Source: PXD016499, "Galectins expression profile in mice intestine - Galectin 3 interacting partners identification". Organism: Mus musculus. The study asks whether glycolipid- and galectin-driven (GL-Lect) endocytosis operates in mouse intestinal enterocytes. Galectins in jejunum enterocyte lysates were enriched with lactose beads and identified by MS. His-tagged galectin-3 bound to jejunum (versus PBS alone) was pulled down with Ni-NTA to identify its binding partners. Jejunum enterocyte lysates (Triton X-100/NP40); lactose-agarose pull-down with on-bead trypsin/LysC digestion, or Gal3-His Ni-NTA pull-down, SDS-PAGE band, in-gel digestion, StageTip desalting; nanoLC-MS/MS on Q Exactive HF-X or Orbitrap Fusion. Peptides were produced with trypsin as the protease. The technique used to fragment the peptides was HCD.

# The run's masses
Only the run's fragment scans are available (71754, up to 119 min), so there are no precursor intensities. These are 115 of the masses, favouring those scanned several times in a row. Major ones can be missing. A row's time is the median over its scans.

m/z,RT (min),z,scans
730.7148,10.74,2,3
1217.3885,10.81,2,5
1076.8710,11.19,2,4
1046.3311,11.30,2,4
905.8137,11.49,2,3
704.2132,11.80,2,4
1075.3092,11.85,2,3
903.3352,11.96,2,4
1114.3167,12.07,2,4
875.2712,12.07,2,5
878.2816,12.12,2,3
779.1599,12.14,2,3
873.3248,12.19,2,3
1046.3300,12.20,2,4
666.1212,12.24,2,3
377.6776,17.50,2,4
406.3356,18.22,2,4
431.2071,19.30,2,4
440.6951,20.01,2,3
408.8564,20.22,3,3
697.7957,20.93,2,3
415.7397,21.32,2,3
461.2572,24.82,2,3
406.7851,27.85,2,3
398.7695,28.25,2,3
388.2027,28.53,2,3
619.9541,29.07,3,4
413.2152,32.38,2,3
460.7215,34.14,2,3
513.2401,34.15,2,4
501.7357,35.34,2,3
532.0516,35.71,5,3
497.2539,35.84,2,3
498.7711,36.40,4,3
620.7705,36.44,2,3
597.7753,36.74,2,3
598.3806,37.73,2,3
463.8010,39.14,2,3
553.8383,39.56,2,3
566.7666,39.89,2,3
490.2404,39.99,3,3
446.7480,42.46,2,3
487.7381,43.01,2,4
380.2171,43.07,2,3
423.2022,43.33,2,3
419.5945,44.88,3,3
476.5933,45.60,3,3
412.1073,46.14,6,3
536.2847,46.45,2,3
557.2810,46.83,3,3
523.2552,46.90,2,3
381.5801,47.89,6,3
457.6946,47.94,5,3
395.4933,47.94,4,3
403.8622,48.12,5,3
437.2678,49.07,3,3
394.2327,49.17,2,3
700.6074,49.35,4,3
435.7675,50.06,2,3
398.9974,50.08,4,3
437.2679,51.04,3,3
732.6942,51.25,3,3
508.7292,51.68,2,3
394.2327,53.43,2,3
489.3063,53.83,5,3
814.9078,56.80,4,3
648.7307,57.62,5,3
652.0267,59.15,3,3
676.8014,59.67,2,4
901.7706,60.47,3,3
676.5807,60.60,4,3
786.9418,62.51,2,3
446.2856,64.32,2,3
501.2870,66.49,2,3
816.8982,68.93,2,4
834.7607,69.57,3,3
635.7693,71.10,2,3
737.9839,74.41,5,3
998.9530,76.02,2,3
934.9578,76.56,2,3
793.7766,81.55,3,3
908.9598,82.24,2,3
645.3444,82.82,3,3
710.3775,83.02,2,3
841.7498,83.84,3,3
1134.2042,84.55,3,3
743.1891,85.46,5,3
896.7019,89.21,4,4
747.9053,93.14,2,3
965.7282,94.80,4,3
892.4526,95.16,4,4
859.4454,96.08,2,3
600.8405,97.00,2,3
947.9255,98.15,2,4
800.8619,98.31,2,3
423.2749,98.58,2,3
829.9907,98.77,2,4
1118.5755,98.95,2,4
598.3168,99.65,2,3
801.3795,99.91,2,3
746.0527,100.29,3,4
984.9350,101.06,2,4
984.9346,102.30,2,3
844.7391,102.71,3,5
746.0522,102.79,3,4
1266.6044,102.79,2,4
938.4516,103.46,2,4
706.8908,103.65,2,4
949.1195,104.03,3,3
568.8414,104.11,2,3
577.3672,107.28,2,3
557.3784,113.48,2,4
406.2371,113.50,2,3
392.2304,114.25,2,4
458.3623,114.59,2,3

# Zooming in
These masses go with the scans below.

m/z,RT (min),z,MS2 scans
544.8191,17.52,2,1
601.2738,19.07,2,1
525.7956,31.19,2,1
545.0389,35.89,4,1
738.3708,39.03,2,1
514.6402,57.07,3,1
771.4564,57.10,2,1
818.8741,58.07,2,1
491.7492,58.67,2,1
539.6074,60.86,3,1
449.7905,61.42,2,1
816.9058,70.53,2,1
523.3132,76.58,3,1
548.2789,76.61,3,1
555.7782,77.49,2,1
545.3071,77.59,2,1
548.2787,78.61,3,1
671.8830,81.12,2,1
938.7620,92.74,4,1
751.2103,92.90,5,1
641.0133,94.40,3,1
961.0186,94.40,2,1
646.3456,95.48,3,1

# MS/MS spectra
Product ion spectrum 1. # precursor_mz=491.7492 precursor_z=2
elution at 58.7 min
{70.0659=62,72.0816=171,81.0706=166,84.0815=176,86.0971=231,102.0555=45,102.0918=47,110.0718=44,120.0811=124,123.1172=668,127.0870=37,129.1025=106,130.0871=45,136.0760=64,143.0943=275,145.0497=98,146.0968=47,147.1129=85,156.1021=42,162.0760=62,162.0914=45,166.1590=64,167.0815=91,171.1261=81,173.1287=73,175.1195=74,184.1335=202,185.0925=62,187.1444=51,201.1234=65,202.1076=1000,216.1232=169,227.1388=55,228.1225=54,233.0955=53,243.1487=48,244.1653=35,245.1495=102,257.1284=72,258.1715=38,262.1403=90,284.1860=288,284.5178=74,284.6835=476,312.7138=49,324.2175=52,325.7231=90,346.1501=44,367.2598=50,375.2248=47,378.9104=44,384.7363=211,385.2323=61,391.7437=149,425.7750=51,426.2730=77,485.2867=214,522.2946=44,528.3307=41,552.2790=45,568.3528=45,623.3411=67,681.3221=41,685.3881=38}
Peptide call: EMVTFLDK (good, 90%)
Interpreted peaks: {"L/I immonium": 86.0971, "K-NH3 immonium": 84.0815, "V immonium": 72.0816, "F immonium": 120.0811, "y1-H2O": 129.1025, "y2": 262.1403, "y1": 147.1129, "y5": 623.3411, "a2": 233.0955, "y3": 375.2248, "y1-NH3": 130.0871, "a1": 102.0555, "y4": 522.2946}

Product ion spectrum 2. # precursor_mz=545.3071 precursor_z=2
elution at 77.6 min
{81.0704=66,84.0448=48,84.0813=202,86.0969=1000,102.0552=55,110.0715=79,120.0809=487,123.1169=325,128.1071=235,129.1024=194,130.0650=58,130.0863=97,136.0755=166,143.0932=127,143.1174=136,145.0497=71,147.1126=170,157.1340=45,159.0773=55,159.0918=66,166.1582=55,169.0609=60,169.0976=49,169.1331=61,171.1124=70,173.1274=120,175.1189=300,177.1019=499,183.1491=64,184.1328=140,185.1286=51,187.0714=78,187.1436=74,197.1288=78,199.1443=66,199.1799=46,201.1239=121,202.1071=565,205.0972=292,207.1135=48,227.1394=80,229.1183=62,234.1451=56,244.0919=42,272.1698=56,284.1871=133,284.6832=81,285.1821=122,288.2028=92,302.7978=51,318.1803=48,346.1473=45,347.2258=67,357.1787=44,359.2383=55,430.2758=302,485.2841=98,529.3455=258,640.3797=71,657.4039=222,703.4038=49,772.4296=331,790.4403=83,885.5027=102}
Peptide call: GFLDQVAALR (firm, 99%)
Interpreted peaks: {"L/I immonium": 86.0969, "a2": 177.1019, "F immonium": 120.0809, "y7": 772.4296, "y4": 430.2758, "y1": 175.1189, "b2": 205.0972, "y5": 529.3455, "y6": 657.4039, "int VA-CO": 143.1174, "int LD-CO": 201.1239, "y2": 288.2028, "y6-NH3": 640.3797, "int VA": 171.1124, "int LD": 229.1183, "y3": 359.2383, "int AL": 185.1286, "b3": 318.1803, "Q-NH3 immonium": 84.0448, "int AL-CO": 157.1340, "int LDQ": 357.1787, "int DQ": 244.0919}

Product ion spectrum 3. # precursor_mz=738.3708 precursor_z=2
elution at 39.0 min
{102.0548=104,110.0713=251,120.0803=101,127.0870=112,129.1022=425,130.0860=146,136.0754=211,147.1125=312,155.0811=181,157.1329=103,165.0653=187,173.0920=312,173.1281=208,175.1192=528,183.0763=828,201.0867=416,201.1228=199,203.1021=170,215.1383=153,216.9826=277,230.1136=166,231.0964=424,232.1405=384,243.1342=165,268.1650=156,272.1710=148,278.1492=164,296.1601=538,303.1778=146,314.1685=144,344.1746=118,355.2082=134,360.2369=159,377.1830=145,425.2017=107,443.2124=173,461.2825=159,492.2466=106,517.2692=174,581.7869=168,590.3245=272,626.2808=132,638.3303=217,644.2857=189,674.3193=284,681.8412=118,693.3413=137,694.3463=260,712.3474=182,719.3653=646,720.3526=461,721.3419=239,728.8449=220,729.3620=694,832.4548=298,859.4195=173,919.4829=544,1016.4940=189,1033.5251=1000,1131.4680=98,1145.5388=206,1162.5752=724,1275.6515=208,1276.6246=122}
Peptide call: [Acetyl]-ASLENSLEETKGR (good, 90%)
Interpreted peaks: {"y9": 1033.5251, "b2-H2O": 183.0763, "y10": 1162.5752, "precursor-H2O^2+": 729.3620, "y6": 719.3653, "y8": 919.4829, "b3-H2O": 296.1601, "y1": 175.1192, "int ET": 231.0964, "b2": 201.0867, "y2": 232.1405, "a2": 173.0920, "y7": 832.4548, "y5": 590.3245, "y11^2+": 638.3303, "int SL-CO": 173.1281, "y11": 1275.6515, "y10-NH3": 1145.5388, "int SL": 201.1228, "b6": 644.2857, "y9-NH3": 1016.4940, "y9^2+": 517.2692, "b4": 443.2124, "int ET-CO": 203.1021, "y10^2+": 581.7869, "int LE": 243.1342, "y3": 360.2369, "y4": 461.2825, "int LE-CO": 215.1383, "b3": 314.1685, "b6-H2O": 626.2808, "y12^2+": 681.8412, "b4-H2O": 425.2017, "E immonium": 102.0548}

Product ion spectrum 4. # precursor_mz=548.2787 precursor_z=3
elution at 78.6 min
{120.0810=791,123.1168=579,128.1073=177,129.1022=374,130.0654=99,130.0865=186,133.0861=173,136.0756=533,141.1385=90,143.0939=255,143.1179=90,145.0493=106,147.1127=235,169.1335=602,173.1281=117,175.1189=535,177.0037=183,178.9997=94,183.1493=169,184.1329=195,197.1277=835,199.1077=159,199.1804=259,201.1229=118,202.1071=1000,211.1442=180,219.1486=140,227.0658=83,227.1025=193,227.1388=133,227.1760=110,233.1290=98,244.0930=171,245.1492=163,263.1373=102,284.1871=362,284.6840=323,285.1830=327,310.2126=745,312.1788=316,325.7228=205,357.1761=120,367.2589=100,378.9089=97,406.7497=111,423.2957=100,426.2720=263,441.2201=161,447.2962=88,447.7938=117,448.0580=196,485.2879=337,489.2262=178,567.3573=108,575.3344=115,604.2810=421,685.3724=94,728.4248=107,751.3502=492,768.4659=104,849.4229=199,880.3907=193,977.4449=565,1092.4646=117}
Peptide call: [Delta:H(2)C(2)]-VALLQDPEFYEHR (good, 90%)
Interpreted peaks: {"b2": 197.1277, "F immonium": 120.0810, "b3": 310.2126, "a2": 169.1335, "y7": 977.4449, "y1": 175.1189, "Y immonium": 136.0756, "y5": 751.3502, "y4": 604.2810, "y2": 312.1788, "int ALLQ": 426.2720, "int LL-CO": 199.1804, "y6": 880.3907, "int PE": 227.1025, "y7^2+": 489.2262, "int QD": 244.0930, "y3": 441.2201, "int PE-CO": 199.1077, "int LQD": 357.1761, "y8": 1092.4646, "int LL": 227.1760, "b4": 423.2957}

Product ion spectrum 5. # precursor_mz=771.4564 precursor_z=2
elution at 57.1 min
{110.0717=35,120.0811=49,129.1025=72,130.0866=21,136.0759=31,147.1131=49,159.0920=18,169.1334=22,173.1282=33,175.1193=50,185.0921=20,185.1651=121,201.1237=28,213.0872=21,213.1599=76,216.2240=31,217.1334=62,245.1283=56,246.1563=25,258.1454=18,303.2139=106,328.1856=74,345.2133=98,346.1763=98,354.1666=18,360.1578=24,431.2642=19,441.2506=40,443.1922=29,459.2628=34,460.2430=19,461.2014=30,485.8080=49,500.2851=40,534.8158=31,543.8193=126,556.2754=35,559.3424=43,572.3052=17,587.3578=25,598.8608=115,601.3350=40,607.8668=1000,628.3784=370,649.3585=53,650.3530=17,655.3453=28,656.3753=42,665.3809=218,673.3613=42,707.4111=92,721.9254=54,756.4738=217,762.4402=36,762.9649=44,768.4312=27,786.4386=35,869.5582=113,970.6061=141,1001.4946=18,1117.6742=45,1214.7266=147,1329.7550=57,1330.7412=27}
Peptide call: VLDPFTIKPLDRK (firm, 99%)
Interpreted peaks: {"y10^2+": 607.8668, "y5": 628.3784, "y11^2+": 665.3809, "y6": 756.4738, "y10": 1214.7266, "y8": 970.6061, "a2": 185.1651, "y10-H2O^2+": 598.8608, "y7": 869.5582, "y2": 303.2139, "int PFT": 346.1763, "b2": 213.1599, "b3": 328.1856, "y1-H2O": 129.1025, "int PF-CO": 217.1334, "y11": 1329.7550, "int PF": 245.1283, "y12^2+": 721.9254, "F immonium": 120.0811, "y1": 147.1131, "y8^2+": 485.8080, "y9": 1117.6742, "y9^2+": 559.3424, "b6": 673.3613, "y11-H2O^2+": 656.3753, "b7": 786.4386, "int PFTI": 459.2628, "int DPFT": 461.2014, "b6-H2O": 655.3453, "b7-H2O": 768.4312, "int PFTIK": 587.3578, "int DPF": 360.1578, "y1-NH3": 130.0866, "int DP": 213.0872, "int DP-CO": 185.0921, "b5": 572.3052}

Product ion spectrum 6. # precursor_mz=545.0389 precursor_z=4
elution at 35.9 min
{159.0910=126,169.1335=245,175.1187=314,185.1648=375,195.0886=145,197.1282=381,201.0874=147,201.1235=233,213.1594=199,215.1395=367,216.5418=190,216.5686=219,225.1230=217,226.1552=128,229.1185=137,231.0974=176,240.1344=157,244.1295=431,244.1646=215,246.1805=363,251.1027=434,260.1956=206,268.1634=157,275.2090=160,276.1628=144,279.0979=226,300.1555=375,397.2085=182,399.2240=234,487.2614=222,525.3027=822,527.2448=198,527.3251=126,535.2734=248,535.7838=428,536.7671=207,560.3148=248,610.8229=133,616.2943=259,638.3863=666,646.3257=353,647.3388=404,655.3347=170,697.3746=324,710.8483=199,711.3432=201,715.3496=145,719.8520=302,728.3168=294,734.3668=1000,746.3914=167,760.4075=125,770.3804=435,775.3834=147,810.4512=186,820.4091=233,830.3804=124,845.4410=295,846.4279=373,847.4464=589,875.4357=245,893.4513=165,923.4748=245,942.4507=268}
Peptide call: KPVAELTEEEKYDQELKK (good, 90%)
Interpreted peaks: {"b5": 525.3027, "b6": 638.3863, "y12^2+": 770.3804, "int VAE": 300.1555, "y10-H2O^2+": 646.3257, "y11^2+": 719.8520, "y7": 923.4748, "y11-NH3^2+": 711.3432, "y11-H2O^2+": 710.8483, "int PVAE": 397.2085, "y10^2+": 655.3347, "y2": 275.2090, "int PVA": 268.1634, "b2": 226.1552}

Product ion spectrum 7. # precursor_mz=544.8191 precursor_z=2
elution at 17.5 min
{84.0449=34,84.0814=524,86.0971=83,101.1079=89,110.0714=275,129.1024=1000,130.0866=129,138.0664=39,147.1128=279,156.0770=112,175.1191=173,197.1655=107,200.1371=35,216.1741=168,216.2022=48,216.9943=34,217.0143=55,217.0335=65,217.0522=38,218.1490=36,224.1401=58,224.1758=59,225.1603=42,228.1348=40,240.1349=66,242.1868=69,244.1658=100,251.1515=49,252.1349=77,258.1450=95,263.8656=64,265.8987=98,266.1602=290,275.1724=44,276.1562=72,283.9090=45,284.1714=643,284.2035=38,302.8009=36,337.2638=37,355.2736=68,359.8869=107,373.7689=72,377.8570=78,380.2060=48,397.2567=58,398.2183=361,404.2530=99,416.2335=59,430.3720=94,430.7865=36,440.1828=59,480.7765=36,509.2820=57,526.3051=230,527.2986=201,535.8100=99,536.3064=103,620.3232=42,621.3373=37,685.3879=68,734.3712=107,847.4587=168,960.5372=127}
Peptide call: KLINTDKEK (firm, 99%)
Interpreted peaks: {"y1-H2O": 129.1024, "K-NH3 immonium": 84.0814, "y1": 147.1128, "y7": 847.4587, "y1-NH3": 130.0866, "y8": 960.5372, "y6": 734.3712, "precursor-NH3^2+": 536.3064, "y3": 404.2530, "precursor-H2O^2+": 535.8100, "y2-H2O": 258.1450, "a1": 101.1079, "L/I immonium": 86.0971, "y2": 276.1562, "b2": 242.1868, "b6": 685.3879, "b3": 355.2736, "b2-H2O": 224.1758, "y5": 620.3232, "b2-NH3": 225.1603, "b3-H2O": 337.2638, "y8^2+": 480.7765, "E-H2O immonium": 84.0449}

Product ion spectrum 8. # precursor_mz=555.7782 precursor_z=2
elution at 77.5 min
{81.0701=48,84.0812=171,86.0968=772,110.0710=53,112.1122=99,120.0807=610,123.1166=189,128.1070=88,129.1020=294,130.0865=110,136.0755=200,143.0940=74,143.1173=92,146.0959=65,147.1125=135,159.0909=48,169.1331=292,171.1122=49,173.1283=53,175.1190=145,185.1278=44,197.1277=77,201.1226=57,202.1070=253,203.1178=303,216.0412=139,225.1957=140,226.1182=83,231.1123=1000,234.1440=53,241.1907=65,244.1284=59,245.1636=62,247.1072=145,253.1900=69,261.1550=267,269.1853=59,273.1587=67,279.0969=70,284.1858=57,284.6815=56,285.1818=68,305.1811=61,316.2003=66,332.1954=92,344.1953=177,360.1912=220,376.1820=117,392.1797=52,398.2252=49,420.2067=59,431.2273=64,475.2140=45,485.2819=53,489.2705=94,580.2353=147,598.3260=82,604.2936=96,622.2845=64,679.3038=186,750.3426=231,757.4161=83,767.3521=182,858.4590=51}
Peptide call: [Delta:H(2)C(2)]-FGIYDIDNK (good, 85%); else other (speculative, 15%)
Interpreted peaks: {"b2": 231.1123, "L/I immonium": 86.0968, "F immonium": 120.0807, "a2": 203.1178, "y1-H2O": 129.1020, "y2": 261.1550, "Y immonium": 136.0755, "y6": 767.3521, "b3": 344.1953, "K-NH3 immonium": 84.0812, "y1": 147.1125, "y3": 376.1820, "y1-NH3": 130.0865, "y5": 604.2936, "y4": 489.2705, "int GI-CO": 143.1173, "int YD": 279.0969, "a3": 316.2003, "a1": 146.0959, "b5": 622.2845, "y2-NH3": 244.1284, "int IYD": 392.1797, "int GI": 171.1122}

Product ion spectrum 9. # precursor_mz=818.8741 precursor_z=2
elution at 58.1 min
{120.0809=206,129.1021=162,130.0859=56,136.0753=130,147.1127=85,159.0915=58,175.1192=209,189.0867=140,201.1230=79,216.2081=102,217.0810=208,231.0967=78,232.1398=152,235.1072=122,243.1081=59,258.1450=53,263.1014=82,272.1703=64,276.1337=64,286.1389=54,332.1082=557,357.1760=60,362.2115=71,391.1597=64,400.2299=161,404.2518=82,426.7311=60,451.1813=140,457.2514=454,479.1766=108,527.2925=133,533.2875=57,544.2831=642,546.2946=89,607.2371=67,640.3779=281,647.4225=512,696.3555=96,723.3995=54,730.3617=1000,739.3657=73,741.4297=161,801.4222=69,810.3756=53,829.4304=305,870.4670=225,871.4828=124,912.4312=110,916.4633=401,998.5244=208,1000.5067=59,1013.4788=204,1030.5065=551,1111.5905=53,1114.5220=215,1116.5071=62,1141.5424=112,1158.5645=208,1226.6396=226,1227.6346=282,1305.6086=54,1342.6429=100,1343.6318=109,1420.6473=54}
Peptide call: SEDFQNSVWSGPAGR (firm, 99%)
Interpreted peaks: {"y7": 730.3617, "y6": 544.2831, "b3": 332.1082, "y10": 1030.5065, "y5": 457.2514, "y9": 916.4633, "y8": 829.4304, "y1": 175.1192, "y11": 1158.5645, "b2": 217.0810, "F immonium": 120.0809, "y10-NH3": 1013.4788, "y4": 400.2299, "y2": 232.1398, "a4": 451.1813, "a2": 189.0867, "int DF-CO": 235.1072, "y11-NH3": 1141.5424, "b4": 479.1766, "int DF": 263.1014, "b5": 607.2371, "int FQ": 276.1337, "int DFQ": 391.1597, "int QN": 243.1081, "W immonium": 159.0915, "y13": 1420.6473}

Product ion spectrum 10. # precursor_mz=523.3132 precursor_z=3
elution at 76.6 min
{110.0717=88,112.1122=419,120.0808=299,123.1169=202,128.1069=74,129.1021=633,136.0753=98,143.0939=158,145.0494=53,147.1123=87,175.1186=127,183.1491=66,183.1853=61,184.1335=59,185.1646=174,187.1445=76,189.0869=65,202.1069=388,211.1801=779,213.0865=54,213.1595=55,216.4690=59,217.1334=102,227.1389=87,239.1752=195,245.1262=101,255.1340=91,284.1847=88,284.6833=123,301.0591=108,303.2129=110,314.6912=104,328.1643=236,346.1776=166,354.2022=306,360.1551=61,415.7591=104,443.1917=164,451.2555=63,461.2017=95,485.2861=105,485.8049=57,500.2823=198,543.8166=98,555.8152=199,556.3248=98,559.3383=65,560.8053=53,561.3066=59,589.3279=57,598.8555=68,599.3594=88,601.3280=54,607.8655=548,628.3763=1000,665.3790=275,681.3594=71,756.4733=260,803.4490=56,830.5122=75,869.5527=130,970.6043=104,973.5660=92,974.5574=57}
Against scan 5, this peptide measures about 26.02 Da heavier. Recurring here: scan 5's y5, y6, y7, y8, y8^2+, y9^2+, y10^2+ and y11^2+. Moved by the same mass: scan 5's b2 to 239.1752, b3 to 354.2022.
Peptide call: [Delta:H(2)C(2)]-VLDPFTIKPLDRK (good, 85%); else other (speculative, 15%)
Interpreted peaks: {"y5": 628.3763, "a2": 211.1801, "y1-H2O": 129.1021, "y10^2+": 607.8655, "b3": 354.2022, "F immonium": 120.0808, "y11^2+": 665.3790, "y6": 756.4733, "int PFT-H2O": 328.1643, "b2": 239.1752, "int PFT": 346.1776, "y7": 869.5527, "y2": 303.2129, "y8": 970.6043, "y5^2+": 314.6912, "int PF-CO": 217.1334, "int PF": 245.1262, "int DPFT": 461.2017, "y10-H2O^2+ M+1": 599.3594, "y1": 147.1123, "b6-H2O": 681.3594, "y10-H2O^2+": 598.8555, "y9^2+": 559.3383, "b4": 451.2555, "int DPF": 360.1551, "y8^2+": 485.8049, "int DP": 213.0865}

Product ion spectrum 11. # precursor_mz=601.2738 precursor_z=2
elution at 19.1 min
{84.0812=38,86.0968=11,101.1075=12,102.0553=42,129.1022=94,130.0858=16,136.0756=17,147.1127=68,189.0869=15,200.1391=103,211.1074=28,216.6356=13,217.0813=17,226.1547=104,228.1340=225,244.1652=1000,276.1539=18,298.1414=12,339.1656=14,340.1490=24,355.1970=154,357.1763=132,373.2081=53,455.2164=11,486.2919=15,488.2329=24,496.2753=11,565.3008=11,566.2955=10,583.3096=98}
Peptide call: SEYM[Oxidation]EGDVKK (tentative, 60%); else other (tentative, 40%)
Interpreted peaks: {"y1-H2O": 129.1022, "y1": 147.1127, "E immonium": 102.0553, "K-NH3 immonium": 84.0812, "b2": 217.0813, "Y immonium": 136.0756, "y1-NH3": 130.0858, "a2": 189.0869, "K immonium": 101.1075}

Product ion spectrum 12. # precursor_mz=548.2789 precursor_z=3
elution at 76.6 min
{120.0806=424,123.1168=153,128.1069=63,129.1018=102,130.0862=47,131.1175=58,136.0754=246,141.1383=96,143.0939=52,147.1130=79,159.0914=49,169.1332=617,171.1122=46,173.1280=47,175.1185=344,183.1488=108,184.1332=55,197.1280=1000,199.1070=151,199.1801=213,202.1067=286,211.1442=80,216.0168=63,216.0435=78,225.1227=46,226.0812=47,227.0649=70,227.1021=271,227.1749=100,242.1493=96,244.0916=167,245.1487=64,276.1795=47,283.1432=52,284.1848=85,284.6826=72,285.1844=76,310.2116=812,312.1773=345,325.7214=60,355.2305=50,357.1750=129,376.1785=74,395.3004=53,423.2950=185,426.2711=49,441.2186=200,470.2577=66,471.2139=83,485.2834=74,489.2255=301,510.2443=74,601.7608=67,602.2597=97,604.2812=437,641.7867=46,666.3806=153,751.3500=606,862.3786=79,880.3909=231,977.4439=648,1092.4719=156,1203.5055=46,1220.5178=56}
The same precursor as scan 4, but 2 min earlier. Shared peaks include that scan's y2, y3, y4, y5, y6, y7, y7^2+ and y8.
Peptide call: [Delta:H(2)C(2)]-VALLQDPEFYEHR (good, 90%)
Interpreted peaks: {"b2": 197.1280, "b3": 310.2116, "y7": 977.4439, "a2": 169.1332, "y5": 751.3500, "y4": 604.2812, "F immonium": 120.0806, "y2": 312.1773, "y1": 175.1185, "y7^2+": 489.2255, "int PE": 227.1021, "Y immonium": 136.0754, "y6": 880.3909, "int LL-CO": 199.1801, "y3": 441.2186, "b4": 423.2950, "int QD": 244.0916, "y8": 1092.4719, "b6": 666.3806, "int PE-CO": 199.1070, "int LQD": 357.1750, "int LL": 227.1749, "y9-NH3^2+": 602.2597, "int LQ": 242.1493, "y6-H2O": 862.3786, "y5^2+": 376.1785, "y9-H2O^2+": 601.7608, "int LLQD": 470.2577, "y9": 1220.5178, "a4": 395.3004, "int LLQ": 355.2305, "int ALLQ": 426.2711, "y9-NH3": 1203.5055}

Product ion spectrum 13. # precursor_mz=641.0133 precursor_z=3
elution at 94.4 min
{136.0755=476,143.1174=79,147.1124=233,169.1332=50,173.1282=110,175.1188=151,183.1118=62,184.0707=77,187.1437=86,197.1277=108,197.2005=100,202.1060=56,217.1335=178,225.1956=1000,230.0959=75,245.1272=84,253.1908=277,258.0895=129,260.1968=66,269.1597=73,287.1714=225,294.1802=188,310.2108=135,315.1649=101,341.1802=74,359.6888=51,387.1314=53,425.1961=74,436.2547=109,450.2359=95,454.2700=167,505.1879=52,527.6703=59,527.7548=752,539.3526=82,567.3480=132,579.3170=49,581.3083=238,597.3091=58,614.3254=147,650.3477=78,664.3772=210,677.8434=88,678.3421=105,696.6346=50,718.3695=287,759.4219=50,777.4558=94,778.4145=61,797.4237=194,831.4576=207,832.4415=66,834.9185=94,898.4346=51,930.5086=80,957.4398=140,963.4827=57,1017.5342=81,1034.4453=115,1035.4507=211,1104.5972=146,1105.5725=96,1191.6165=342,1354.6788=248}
Peptide call: [Delta:H(2)C(2)]-ILGSGIYSSSVLHGMVFK (good, 90%)
Interpreted peaks: {"a2": 225.1956, "Y immonium": 136.0755, "y11": 1191.6165, "y6": 718.3695, "b2": 253.1908, "y12": 1354.6788, "y5": 581.3083, "y1": 147.1124, "y7": 831.4576, "y2": 294.1802, "b5": 454.2700, "b3": 310.2108, "b6": 567.3480, "b5-H2O": 436.2547, "y3^2+": 197.1277, "y12^2+ M+1": 678.3421, "int LGSG": 315.1649, "y16^2+": 834.9185, "y12^2+": 677.8434, "a6": 539.3526, "int HGMV": 425.1961, "y6^2+": 359.6888}

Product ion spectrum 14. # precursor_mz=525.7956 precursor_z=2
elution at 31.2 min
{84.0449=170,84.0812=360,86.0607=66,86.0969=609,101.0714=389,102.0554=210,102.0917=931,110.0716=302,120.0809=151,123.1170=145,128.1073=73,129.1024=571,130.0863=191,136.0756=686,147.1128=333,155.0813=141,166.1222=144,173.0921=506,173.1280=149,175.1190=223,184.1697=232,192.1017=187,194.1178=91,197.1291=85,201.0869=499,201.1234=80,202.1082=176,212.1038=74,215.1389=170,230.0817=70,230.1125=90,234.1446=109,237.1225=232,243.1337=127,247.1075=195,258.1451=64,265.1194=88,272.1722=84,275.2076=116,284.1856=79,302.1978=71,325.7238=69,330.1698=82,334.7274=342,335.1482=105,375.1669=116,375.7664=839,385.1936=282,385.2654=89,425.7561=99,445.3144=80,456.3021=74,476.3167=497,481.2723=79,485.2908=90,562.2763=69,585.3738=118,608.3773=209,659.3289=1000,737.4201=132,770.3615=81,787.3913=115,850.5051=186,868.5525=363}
Peptide call: AELEYGLKK (firm, 99%)
Interpreted peaks: {"Y immonium": 136.0756, "L/I immonium": 86.0969, "y1-H2O": 129.1024, "a2": 173.0921, "b2": 201.0869, "K-NH3 immonium": 84.0812, "y1": 147.1128, "E immonium": 102.0554, "y5": 608.3773, "y1-NH3": 130.0863, "y7": 850.5051, "E-H2O immonium": 84.0449, "y6": 737.4201, "y2": 275.2076, "y7^2+": 425.7561, "y4": 445.3144, "y8-H2O^2+": 481.2723}

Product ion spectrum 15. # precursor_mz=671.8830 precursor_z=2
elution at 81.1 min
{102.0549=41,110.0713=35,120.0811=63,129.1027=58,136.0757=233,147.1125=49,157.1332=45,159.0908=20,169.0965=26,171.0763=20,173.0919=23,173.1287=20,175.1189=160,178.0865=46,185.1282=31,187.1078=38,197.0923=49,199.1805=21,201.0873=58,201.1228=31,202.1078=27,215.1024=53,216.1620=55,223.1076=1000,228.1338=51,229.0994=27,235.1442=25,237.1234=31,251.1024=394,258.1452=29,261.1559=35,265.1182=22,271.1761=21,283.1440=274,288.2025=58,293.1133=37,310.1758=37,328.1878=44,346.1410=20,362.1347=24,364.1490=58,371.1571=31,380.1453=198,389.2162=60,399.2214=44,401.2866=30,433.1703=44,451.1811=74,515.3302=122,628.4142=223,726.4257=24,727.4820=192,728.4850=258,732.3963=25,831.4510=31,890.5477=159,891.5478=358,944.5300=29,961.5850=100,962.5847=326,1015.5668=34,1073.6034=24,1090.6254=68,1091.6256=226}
Peptide call: [Delta:H(2)C(2)]-TSIAIDTIINQK (tentative, 40%); else other (tentative, 60%)
Interpreted peaks: {"y3": 389.2162, "y1-H2O": 129.1027, "b2": 215.1024, "b2-H2O": 197.0923, "y1": 147.1125, "b3": 328.1878, "b4": 399.2214, "a2": 187.1078, "b3-H2O": 310.1758, "y9": 1015.5668, "y7": 831.4510, "y8": 944.5300, "y2-NH3": 258.1452}

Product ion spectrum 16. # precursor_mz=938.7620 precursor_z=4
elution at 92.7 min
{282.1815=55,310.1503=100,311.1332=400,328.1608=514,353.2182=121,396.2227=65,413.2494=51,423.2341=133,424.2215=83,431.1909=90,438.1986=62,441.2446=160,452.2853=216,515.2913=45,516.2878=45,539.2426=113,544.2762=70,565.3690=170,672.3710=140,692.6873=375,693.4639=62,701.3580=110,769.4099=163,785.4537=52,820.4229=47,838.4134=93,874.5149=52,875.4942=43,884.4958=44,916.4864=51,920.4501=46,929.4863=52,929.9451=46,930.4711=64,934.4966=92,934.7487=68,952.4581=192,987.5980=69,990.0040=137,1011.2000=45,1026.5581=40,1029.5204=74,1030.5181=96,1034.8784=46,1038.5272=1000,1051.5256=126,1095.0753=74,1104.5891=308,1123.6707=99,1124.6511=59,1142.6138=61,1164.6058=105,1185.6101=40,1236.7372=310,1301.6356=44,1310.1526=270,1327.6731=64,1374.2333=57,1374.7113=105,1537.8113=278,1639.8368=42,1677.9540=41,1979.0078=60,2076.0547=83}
Peptide call: QAQIPLAAVIKPFADIPPNETPLYLVNHGESGPVR (good, 90%)
Interpreted peaks: {"y19^2+": 1038.5272, "b3": 328.1608, "b3-NH3": 311.1332, "y19^3+": 692.6873, "y31^3+": 1104.5891, "y14": 1537.8113, "y24^2+": 1310.1526, "int QIPL": 452.2853, "y9": 952.4581, "int PLAAVI": 565.3690, "y14^2+": 769.4099, "b4": 441.2446, "y18^2+": 990.0040, "b4-H2O": 423.2341, "y10": 1051.5256, "int PLAA": 353.2182, "int PPNET": 539.2426, "y7": 701.3580, "y11": 1164.6058, "b3-H2O": 310.1503, "y8": 838.4134, "precursor-NH3^4+": 934.4966, "int PFAD": 431.1909, "y19": 2076.0547, "b4-NH3": 424.2215, "y19-H2O^2+": 1029.5204, "y20^2+": 1095.0753, "int PFADI": 544.2762, "b10-H2O": 987.5980, "precursor-NH3^4+ M+1": 934.7487, "y12": 1327.6731, "int PPNE": 438.1986, "y18": 1979.0078, "int PLA": 282.1815, "b9-H2O": 874.5149, "a4": 413.2494, "y25^3+": 916.4864, "y5": 515.2913, "y24-NH3^2+": 1301.6356, "b9-NH3": 875.4942}

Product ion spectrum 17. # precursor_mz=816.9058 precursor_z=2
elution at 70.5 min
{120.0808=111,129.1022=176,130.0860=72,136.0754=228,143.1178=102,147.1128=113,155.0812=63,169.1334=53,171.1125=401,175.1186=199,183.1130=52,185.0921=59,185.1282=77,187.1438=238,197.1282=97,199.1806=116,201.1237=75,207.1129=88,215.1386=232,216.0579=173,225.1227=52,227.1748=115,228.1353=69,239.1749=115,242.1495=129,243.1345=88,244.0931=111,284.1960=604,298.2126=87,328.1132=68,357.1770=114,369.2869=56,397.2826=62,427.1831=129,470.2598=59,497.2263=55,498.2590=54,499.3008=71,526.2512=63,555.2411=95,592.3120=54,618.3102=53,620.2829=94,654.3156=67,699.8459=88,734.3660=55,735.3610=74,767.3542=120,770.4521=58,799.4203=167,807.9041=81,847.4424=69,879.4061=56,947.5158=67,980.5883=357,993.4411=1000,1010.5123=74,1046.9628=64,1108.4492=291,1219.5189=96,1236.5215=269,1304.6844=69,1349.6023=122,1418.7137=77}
Peptide call: VALLQDPEFYEH[Oxidation]R (fair, 70%); else other (speculative, 30%)
Interpreted peaks: {"y7": 993.4411, "b3": 284.1960, "b2": 171.1125, "y8": 1108.4492, "y9": 1236.5215, "Y immonium": 136.0754, "y1": 175.1186, "int LQ": 242.1495, "y10": 1349.6023, "y5": 767.3542, "int LL-CO": 199.1806, "int LL": 227.1748, "int LQD": 357.1770, "int QD": 244.0931, "F immonium": 120.0808, "a2": 143.1178, "y9-NH3": 1219.5189, "y4": 620.2829, "int ALL": 298.2126, "precursor-H2O^2+": 807.9041, "int AL": 185.1282, "b4": 397.2826, "int LLQD": 470.2598, "a4": 369.2869, "y7^2+": 497.2263}

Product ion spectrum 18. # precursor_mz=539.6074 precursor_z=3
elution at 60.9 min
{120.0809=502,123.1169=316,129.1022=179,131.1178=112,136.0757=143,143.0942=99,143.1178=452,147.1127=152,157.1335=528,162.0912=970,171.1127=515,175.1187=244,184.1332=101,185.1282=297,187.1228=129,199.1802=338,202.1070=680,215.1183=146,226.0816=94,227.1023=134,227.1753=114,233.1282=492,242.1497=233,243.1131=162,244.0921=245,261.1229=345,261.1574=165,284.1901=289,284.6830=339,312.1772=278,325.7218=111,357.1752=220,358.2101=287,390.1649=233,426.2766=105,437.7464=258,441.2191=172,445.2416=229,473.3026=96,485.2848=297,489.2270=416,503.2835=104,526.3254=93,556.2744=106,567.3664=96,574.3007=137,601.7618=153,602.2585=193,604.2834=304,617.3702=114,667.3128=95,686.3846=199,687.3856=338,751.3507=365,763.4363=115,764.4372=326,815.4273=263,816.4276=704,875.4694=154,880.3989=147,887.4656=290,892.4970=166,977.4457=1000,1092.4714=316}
Compared with scan 4, this peptide measures about 26.01 Da lighter. The peaks in common include scan 4's y2, y3, y4, y5, y6, y7, y7^2+ and y8. Shifted by that mass: that scan's b2 to 171.1127.
Peptide call: VALLQDPEFYEHR (firm, 99%)
Interpreted peaks: {"y7": 977.4457, "b2": 171.1127, "F immonium": 120.0809, "a2": 143.1178, "y7^2+": 489.2270, "y5": 751.3507, "y8": 1092.4714, "y4": 604.2834, "y2": 312.1772, "y1": 175.1187, "int LQD": 357.1752, "y9-NH3^2+": 602.2585, "y3": 441.2191, "y9-H2O^2+": 601.7618, "y6": 880.3989, "Y immonium": 136.0757, "y10^2+": 667.3128}

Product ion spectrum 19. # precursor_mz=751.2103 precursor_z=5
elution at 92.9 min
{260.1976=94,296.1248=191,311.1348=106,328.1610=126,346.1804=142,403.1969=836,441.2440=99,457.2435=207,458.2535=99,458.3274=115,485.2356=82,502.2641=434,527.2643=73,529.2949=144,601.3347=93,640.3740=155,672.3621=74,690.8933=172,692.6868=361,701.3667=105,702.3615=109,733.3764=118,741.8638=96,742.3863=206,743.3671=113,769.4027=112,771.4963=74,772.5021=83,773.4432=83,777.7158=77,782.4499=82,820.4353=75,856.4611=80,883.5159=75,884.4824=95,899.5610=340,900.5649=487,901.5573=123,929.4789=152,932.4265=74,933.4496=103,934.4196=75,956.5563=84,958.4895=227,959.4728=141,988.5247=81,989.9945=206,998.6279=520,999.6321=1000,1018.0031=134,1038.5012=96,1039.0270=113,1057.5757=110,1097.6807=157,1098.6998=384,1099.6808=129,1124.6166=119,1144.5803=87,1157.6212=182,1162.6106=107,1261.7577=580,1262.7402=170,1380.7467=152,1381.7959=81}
The same neutral mass as scan 16, at another charge and at about the same time. Shared peaks include that scan's b3, b4, y7, y14^2+, y18^2+ and y19^3+.
Peptide call: QAQIPLAAVIKPFADIPPNETPLYLVNHGESGPVR (tentative, 60%); else other (tentative, 40%)
Interpreted peaks: {"y19^3+": 692.6868, "y18^2+": 989.9945, "b3": 328.1610, "y14^2+": 769.4027, "b20^2+": 1057.5757, "b3-NH3": 311.1348, "y7": 701.3667, "b4": 441.2440, "b15-H2O^2+": 773.4432, "b15^2+": 782.4499}

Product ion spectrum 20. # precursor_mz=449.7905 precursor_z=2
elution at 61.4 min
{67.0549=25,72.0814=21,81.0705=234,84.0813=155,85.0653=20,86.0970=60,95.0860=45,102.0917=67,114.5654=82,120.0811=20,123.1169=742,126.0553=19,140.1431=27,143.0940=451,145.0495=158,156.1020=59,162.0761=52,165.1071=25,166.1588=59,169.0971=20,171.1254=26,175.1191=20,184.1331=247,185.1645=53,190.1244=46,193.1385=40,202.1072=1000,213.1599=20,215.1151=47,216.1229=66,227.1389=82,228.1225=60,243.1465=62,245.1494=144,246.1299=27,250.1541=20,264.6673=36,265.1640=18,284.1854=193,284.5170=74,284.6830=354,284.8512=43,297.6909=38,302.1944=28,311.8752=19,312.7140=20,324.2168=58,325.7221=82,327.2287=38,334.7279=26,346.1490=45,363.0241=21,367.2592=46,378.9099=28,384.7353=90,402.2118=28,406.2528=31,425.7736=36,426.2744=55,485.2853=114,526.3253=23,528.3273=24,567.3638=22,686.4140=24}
Peptide call: unidentified

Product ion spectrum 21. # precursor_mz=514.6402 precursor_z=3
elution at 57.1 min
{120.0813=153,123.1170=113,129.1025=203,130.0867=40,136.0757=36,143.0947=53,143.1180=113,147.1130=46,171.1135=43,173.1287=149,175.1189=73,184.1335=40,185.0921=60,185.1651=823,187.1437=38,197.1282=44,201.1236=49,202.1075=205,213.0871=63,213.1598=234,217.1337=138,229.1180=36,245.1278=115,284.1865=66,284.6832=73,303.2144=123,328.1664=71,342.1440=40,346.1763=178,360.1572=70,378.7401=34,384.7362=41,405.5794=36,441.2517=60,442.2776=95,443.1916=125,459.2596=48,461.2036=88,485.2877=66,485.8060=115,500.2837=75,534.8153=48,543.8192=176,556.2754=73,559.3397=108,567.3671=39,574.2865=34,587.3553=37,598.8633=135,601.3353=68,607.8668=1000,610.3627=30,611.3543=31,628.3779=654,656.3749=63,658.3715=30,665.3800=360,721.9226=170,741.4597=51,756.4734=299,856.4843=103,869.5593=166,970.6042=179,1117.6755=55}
Same neutral mass as scan 5, in a different charge state and at about the same time. Shared peaks include scan 5's y7, y8, y8^2+, y9, y9^2+, y10^2+, y11^2+ and y12^2+.
Peptide call: VLDPFTIKPLDRK (firm, 99%)
Interpreted peaks: {"y10^2+": 607.8668, "a2": 185.1651, "y5": 628.3779, "y11^2+": 665.3800, "y6": 756.4734, "b2": 213.1598, "y1-H2O": 129.1025, "y8": 970.6042, "int PFT": 346.1763, "y12^2+": 721.9226, "y7": 869.5593, "F immonium": 120.0813, "int PF-CO": 217.1337, "y10-H2O^2+": 598.8633, "y2": 303.2144, "int PF": 245.1278, "y8^2+": 485.8060, "y9^2+": 559.3397, "int DPFT": 461.2036, "int PFT-H2O": 328.1664, "int DPF": 360.1572, "y11-H2O^2+": 656.3749, "int DP": 213.0871, "int DP-CO": 185.0921, "y9": 1117.6755, "int LD-CO": 201.1236, "int PFTI": 459.2596, "y1": 147.1130, "y1-NH3": 130.0867, "int PFTIK": 587.3553, "int LD": 229.1180, "y10^3+": 405.5794, "y6^2+": 378.7401, "y5-NH3": 611.3543, "y5-H2O": 610.3627}

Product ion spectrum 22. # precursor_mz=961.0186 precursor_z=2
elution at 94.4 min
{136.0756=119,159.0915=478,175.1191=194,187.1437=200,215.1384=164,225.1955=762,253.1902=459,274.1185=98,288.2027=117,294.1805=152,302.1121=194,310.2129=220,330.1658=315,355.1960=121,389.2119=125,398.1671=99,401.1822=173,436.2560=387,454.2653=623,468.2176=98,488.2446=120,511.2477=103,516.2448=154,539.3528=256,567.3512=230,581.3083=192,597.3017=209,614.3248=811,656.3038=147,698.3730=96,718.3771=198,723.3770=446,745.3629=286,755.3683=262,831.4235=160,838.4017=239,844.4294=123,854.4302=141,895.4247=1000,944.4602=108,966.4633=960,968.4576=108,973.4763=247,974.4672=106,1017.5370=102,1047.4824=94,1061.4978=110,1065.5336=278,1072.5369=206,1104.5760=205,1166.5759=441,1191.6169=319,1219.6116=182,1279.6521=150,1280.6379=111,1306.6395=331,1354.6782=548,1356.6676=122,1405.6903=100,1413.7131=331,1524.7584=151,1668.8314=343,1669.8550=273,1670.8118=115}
Same neutral mass as scan 13, at another charge and at about the same time. The peaks in common include that scan's b3, b5, b6, y2, y5, y6, y11 and y12.
Peptide call: [Delta:H(2)C(2)]-ILGSGIYSSSVLHGMVFK (good, 90%)
Interpreted peaks: {"a2": 225.1955, "b5": 454.2653, "y12": 1354.6782, "b2": 253.1902, "b5-H2O": 436.2560, "y16": 1668.8314, "y11": 1191.6169, "a6": 539.3528, "b6": 567.3512, "b3": 310.2129, "y10": 1104.5760, "y6": 718.3771, "y5": 581.3083, "y2": 294.1805, "y14": 1524.7584, "Y immonium": 136.0756, "y9": 1017.5370}

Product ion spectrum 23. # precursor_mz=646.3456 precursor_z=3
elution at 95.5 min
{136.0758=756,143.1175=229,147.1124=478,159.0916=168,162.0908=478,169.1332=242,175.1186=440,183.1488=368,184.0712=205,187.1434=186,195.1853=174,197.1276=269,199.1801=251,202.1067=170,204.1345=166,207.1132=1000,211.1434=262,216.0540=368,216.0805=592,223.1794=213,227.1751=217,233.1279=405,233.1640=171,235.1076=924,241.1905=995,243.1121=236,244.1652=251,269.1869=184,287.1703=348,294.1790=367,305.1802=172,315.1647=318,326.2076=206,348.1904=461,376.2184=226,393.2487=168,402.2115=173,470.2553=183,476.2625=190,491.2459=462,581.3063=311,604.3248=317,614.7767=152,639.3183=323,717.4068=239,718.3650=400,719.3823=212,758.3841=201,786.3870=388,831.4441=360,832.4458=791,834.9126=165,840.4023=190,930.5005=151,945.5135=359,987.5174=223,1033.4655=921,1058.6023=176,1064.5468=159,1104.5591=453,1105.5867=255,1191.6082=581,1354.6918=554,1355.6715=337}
Relative to scan 22, the neutral mass is about 15.99 Da heavier. Recurring here: scan 22's y2, y5, y6, y10, y11 and y12. Shifted by that mass: that scan's b2 to 269.1869, b3 to 326.2076, b5 to 470.2553.
Peptide call: [Acetyl]-ILGSGIYSSSVLHGMVFK (good, 85%); else other (speculative, 15%)
Interpreted peaks: {"a2": 241.1905, "Y immonium": 136.0758, "y11": 1191.6082, "y12": 1354.6918, "y1": 147.1124, "y10": 1104.5591, "y6": 718.3650, "y2": 294.1790, "y7": 831.4441, "int LGSG": 315.1647, "y5": 581.3063, "y3^2+": 197.1276, "y3-NH3": 376.2184, "b3": 326.2076, "b2": 269.1869, "b5": 470.2553, "y3": 393.2487, "y16^2+": 834.9126, "y8": 930.5005}

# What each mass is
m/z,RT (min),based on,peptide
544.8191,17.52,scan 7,KLINTDKEK
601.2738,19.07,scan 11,SEYM[Oxidation]EGDVKK (uncertain)
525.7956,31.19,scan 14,AELEYGLKK
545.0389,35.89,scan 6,KPVAELTEEEKYDQELKK
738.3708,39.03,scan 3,[Acetyl]-ASLENSLEETKGR
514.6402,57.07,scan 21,VLDPFTIKPLDRK
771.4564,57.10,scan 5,VLDPFTIKPLDRK
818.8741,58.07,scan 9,SEDFQNSVWSGPAGR
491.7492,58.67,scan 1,EMVTFLDK
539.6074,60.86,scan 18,VALLQDPEFYEHR
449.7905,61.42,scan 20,unknown
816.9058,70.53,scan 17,VALLQDPEFYEH[Oxidation]R (uncertain)
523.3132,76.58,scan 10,[Delta:H(2)C(2)]-VLDPFTIKPLDRK
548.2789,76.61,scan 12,[Delta:H(2)C(2)]-VALLQDPEFYEHR
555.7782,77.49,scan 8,[Delta:H(2)C(2)]-FGIYDIDNK
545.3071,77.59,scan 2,GFLDQVAALR
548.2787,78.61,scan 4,[Delta:H(2)C(2)]-VALLQDPEFYEHR
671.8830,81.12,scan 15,[Delta:H(2)C(2)]-TSIAIDTIINQK (only a guess)
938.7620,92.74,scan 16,QAQIPLAAVIKPFADIPPNETPLYLVNHGESGPVR
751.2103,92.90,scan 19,QAQIPLAAVIKPFADIPPNETPLYLVNHGESGPVR (uncertain)
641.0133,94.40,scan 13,[Delta:H(2)C(2)]-ILGSGIYSSSVLHGMVFK
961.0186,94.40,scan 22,[Delta:H(2)C(2)]-ILGSGIYSSSVLHGMVFK
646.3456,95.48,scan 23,[Acetyl]-ILGSGIYSSSVLHGMVFK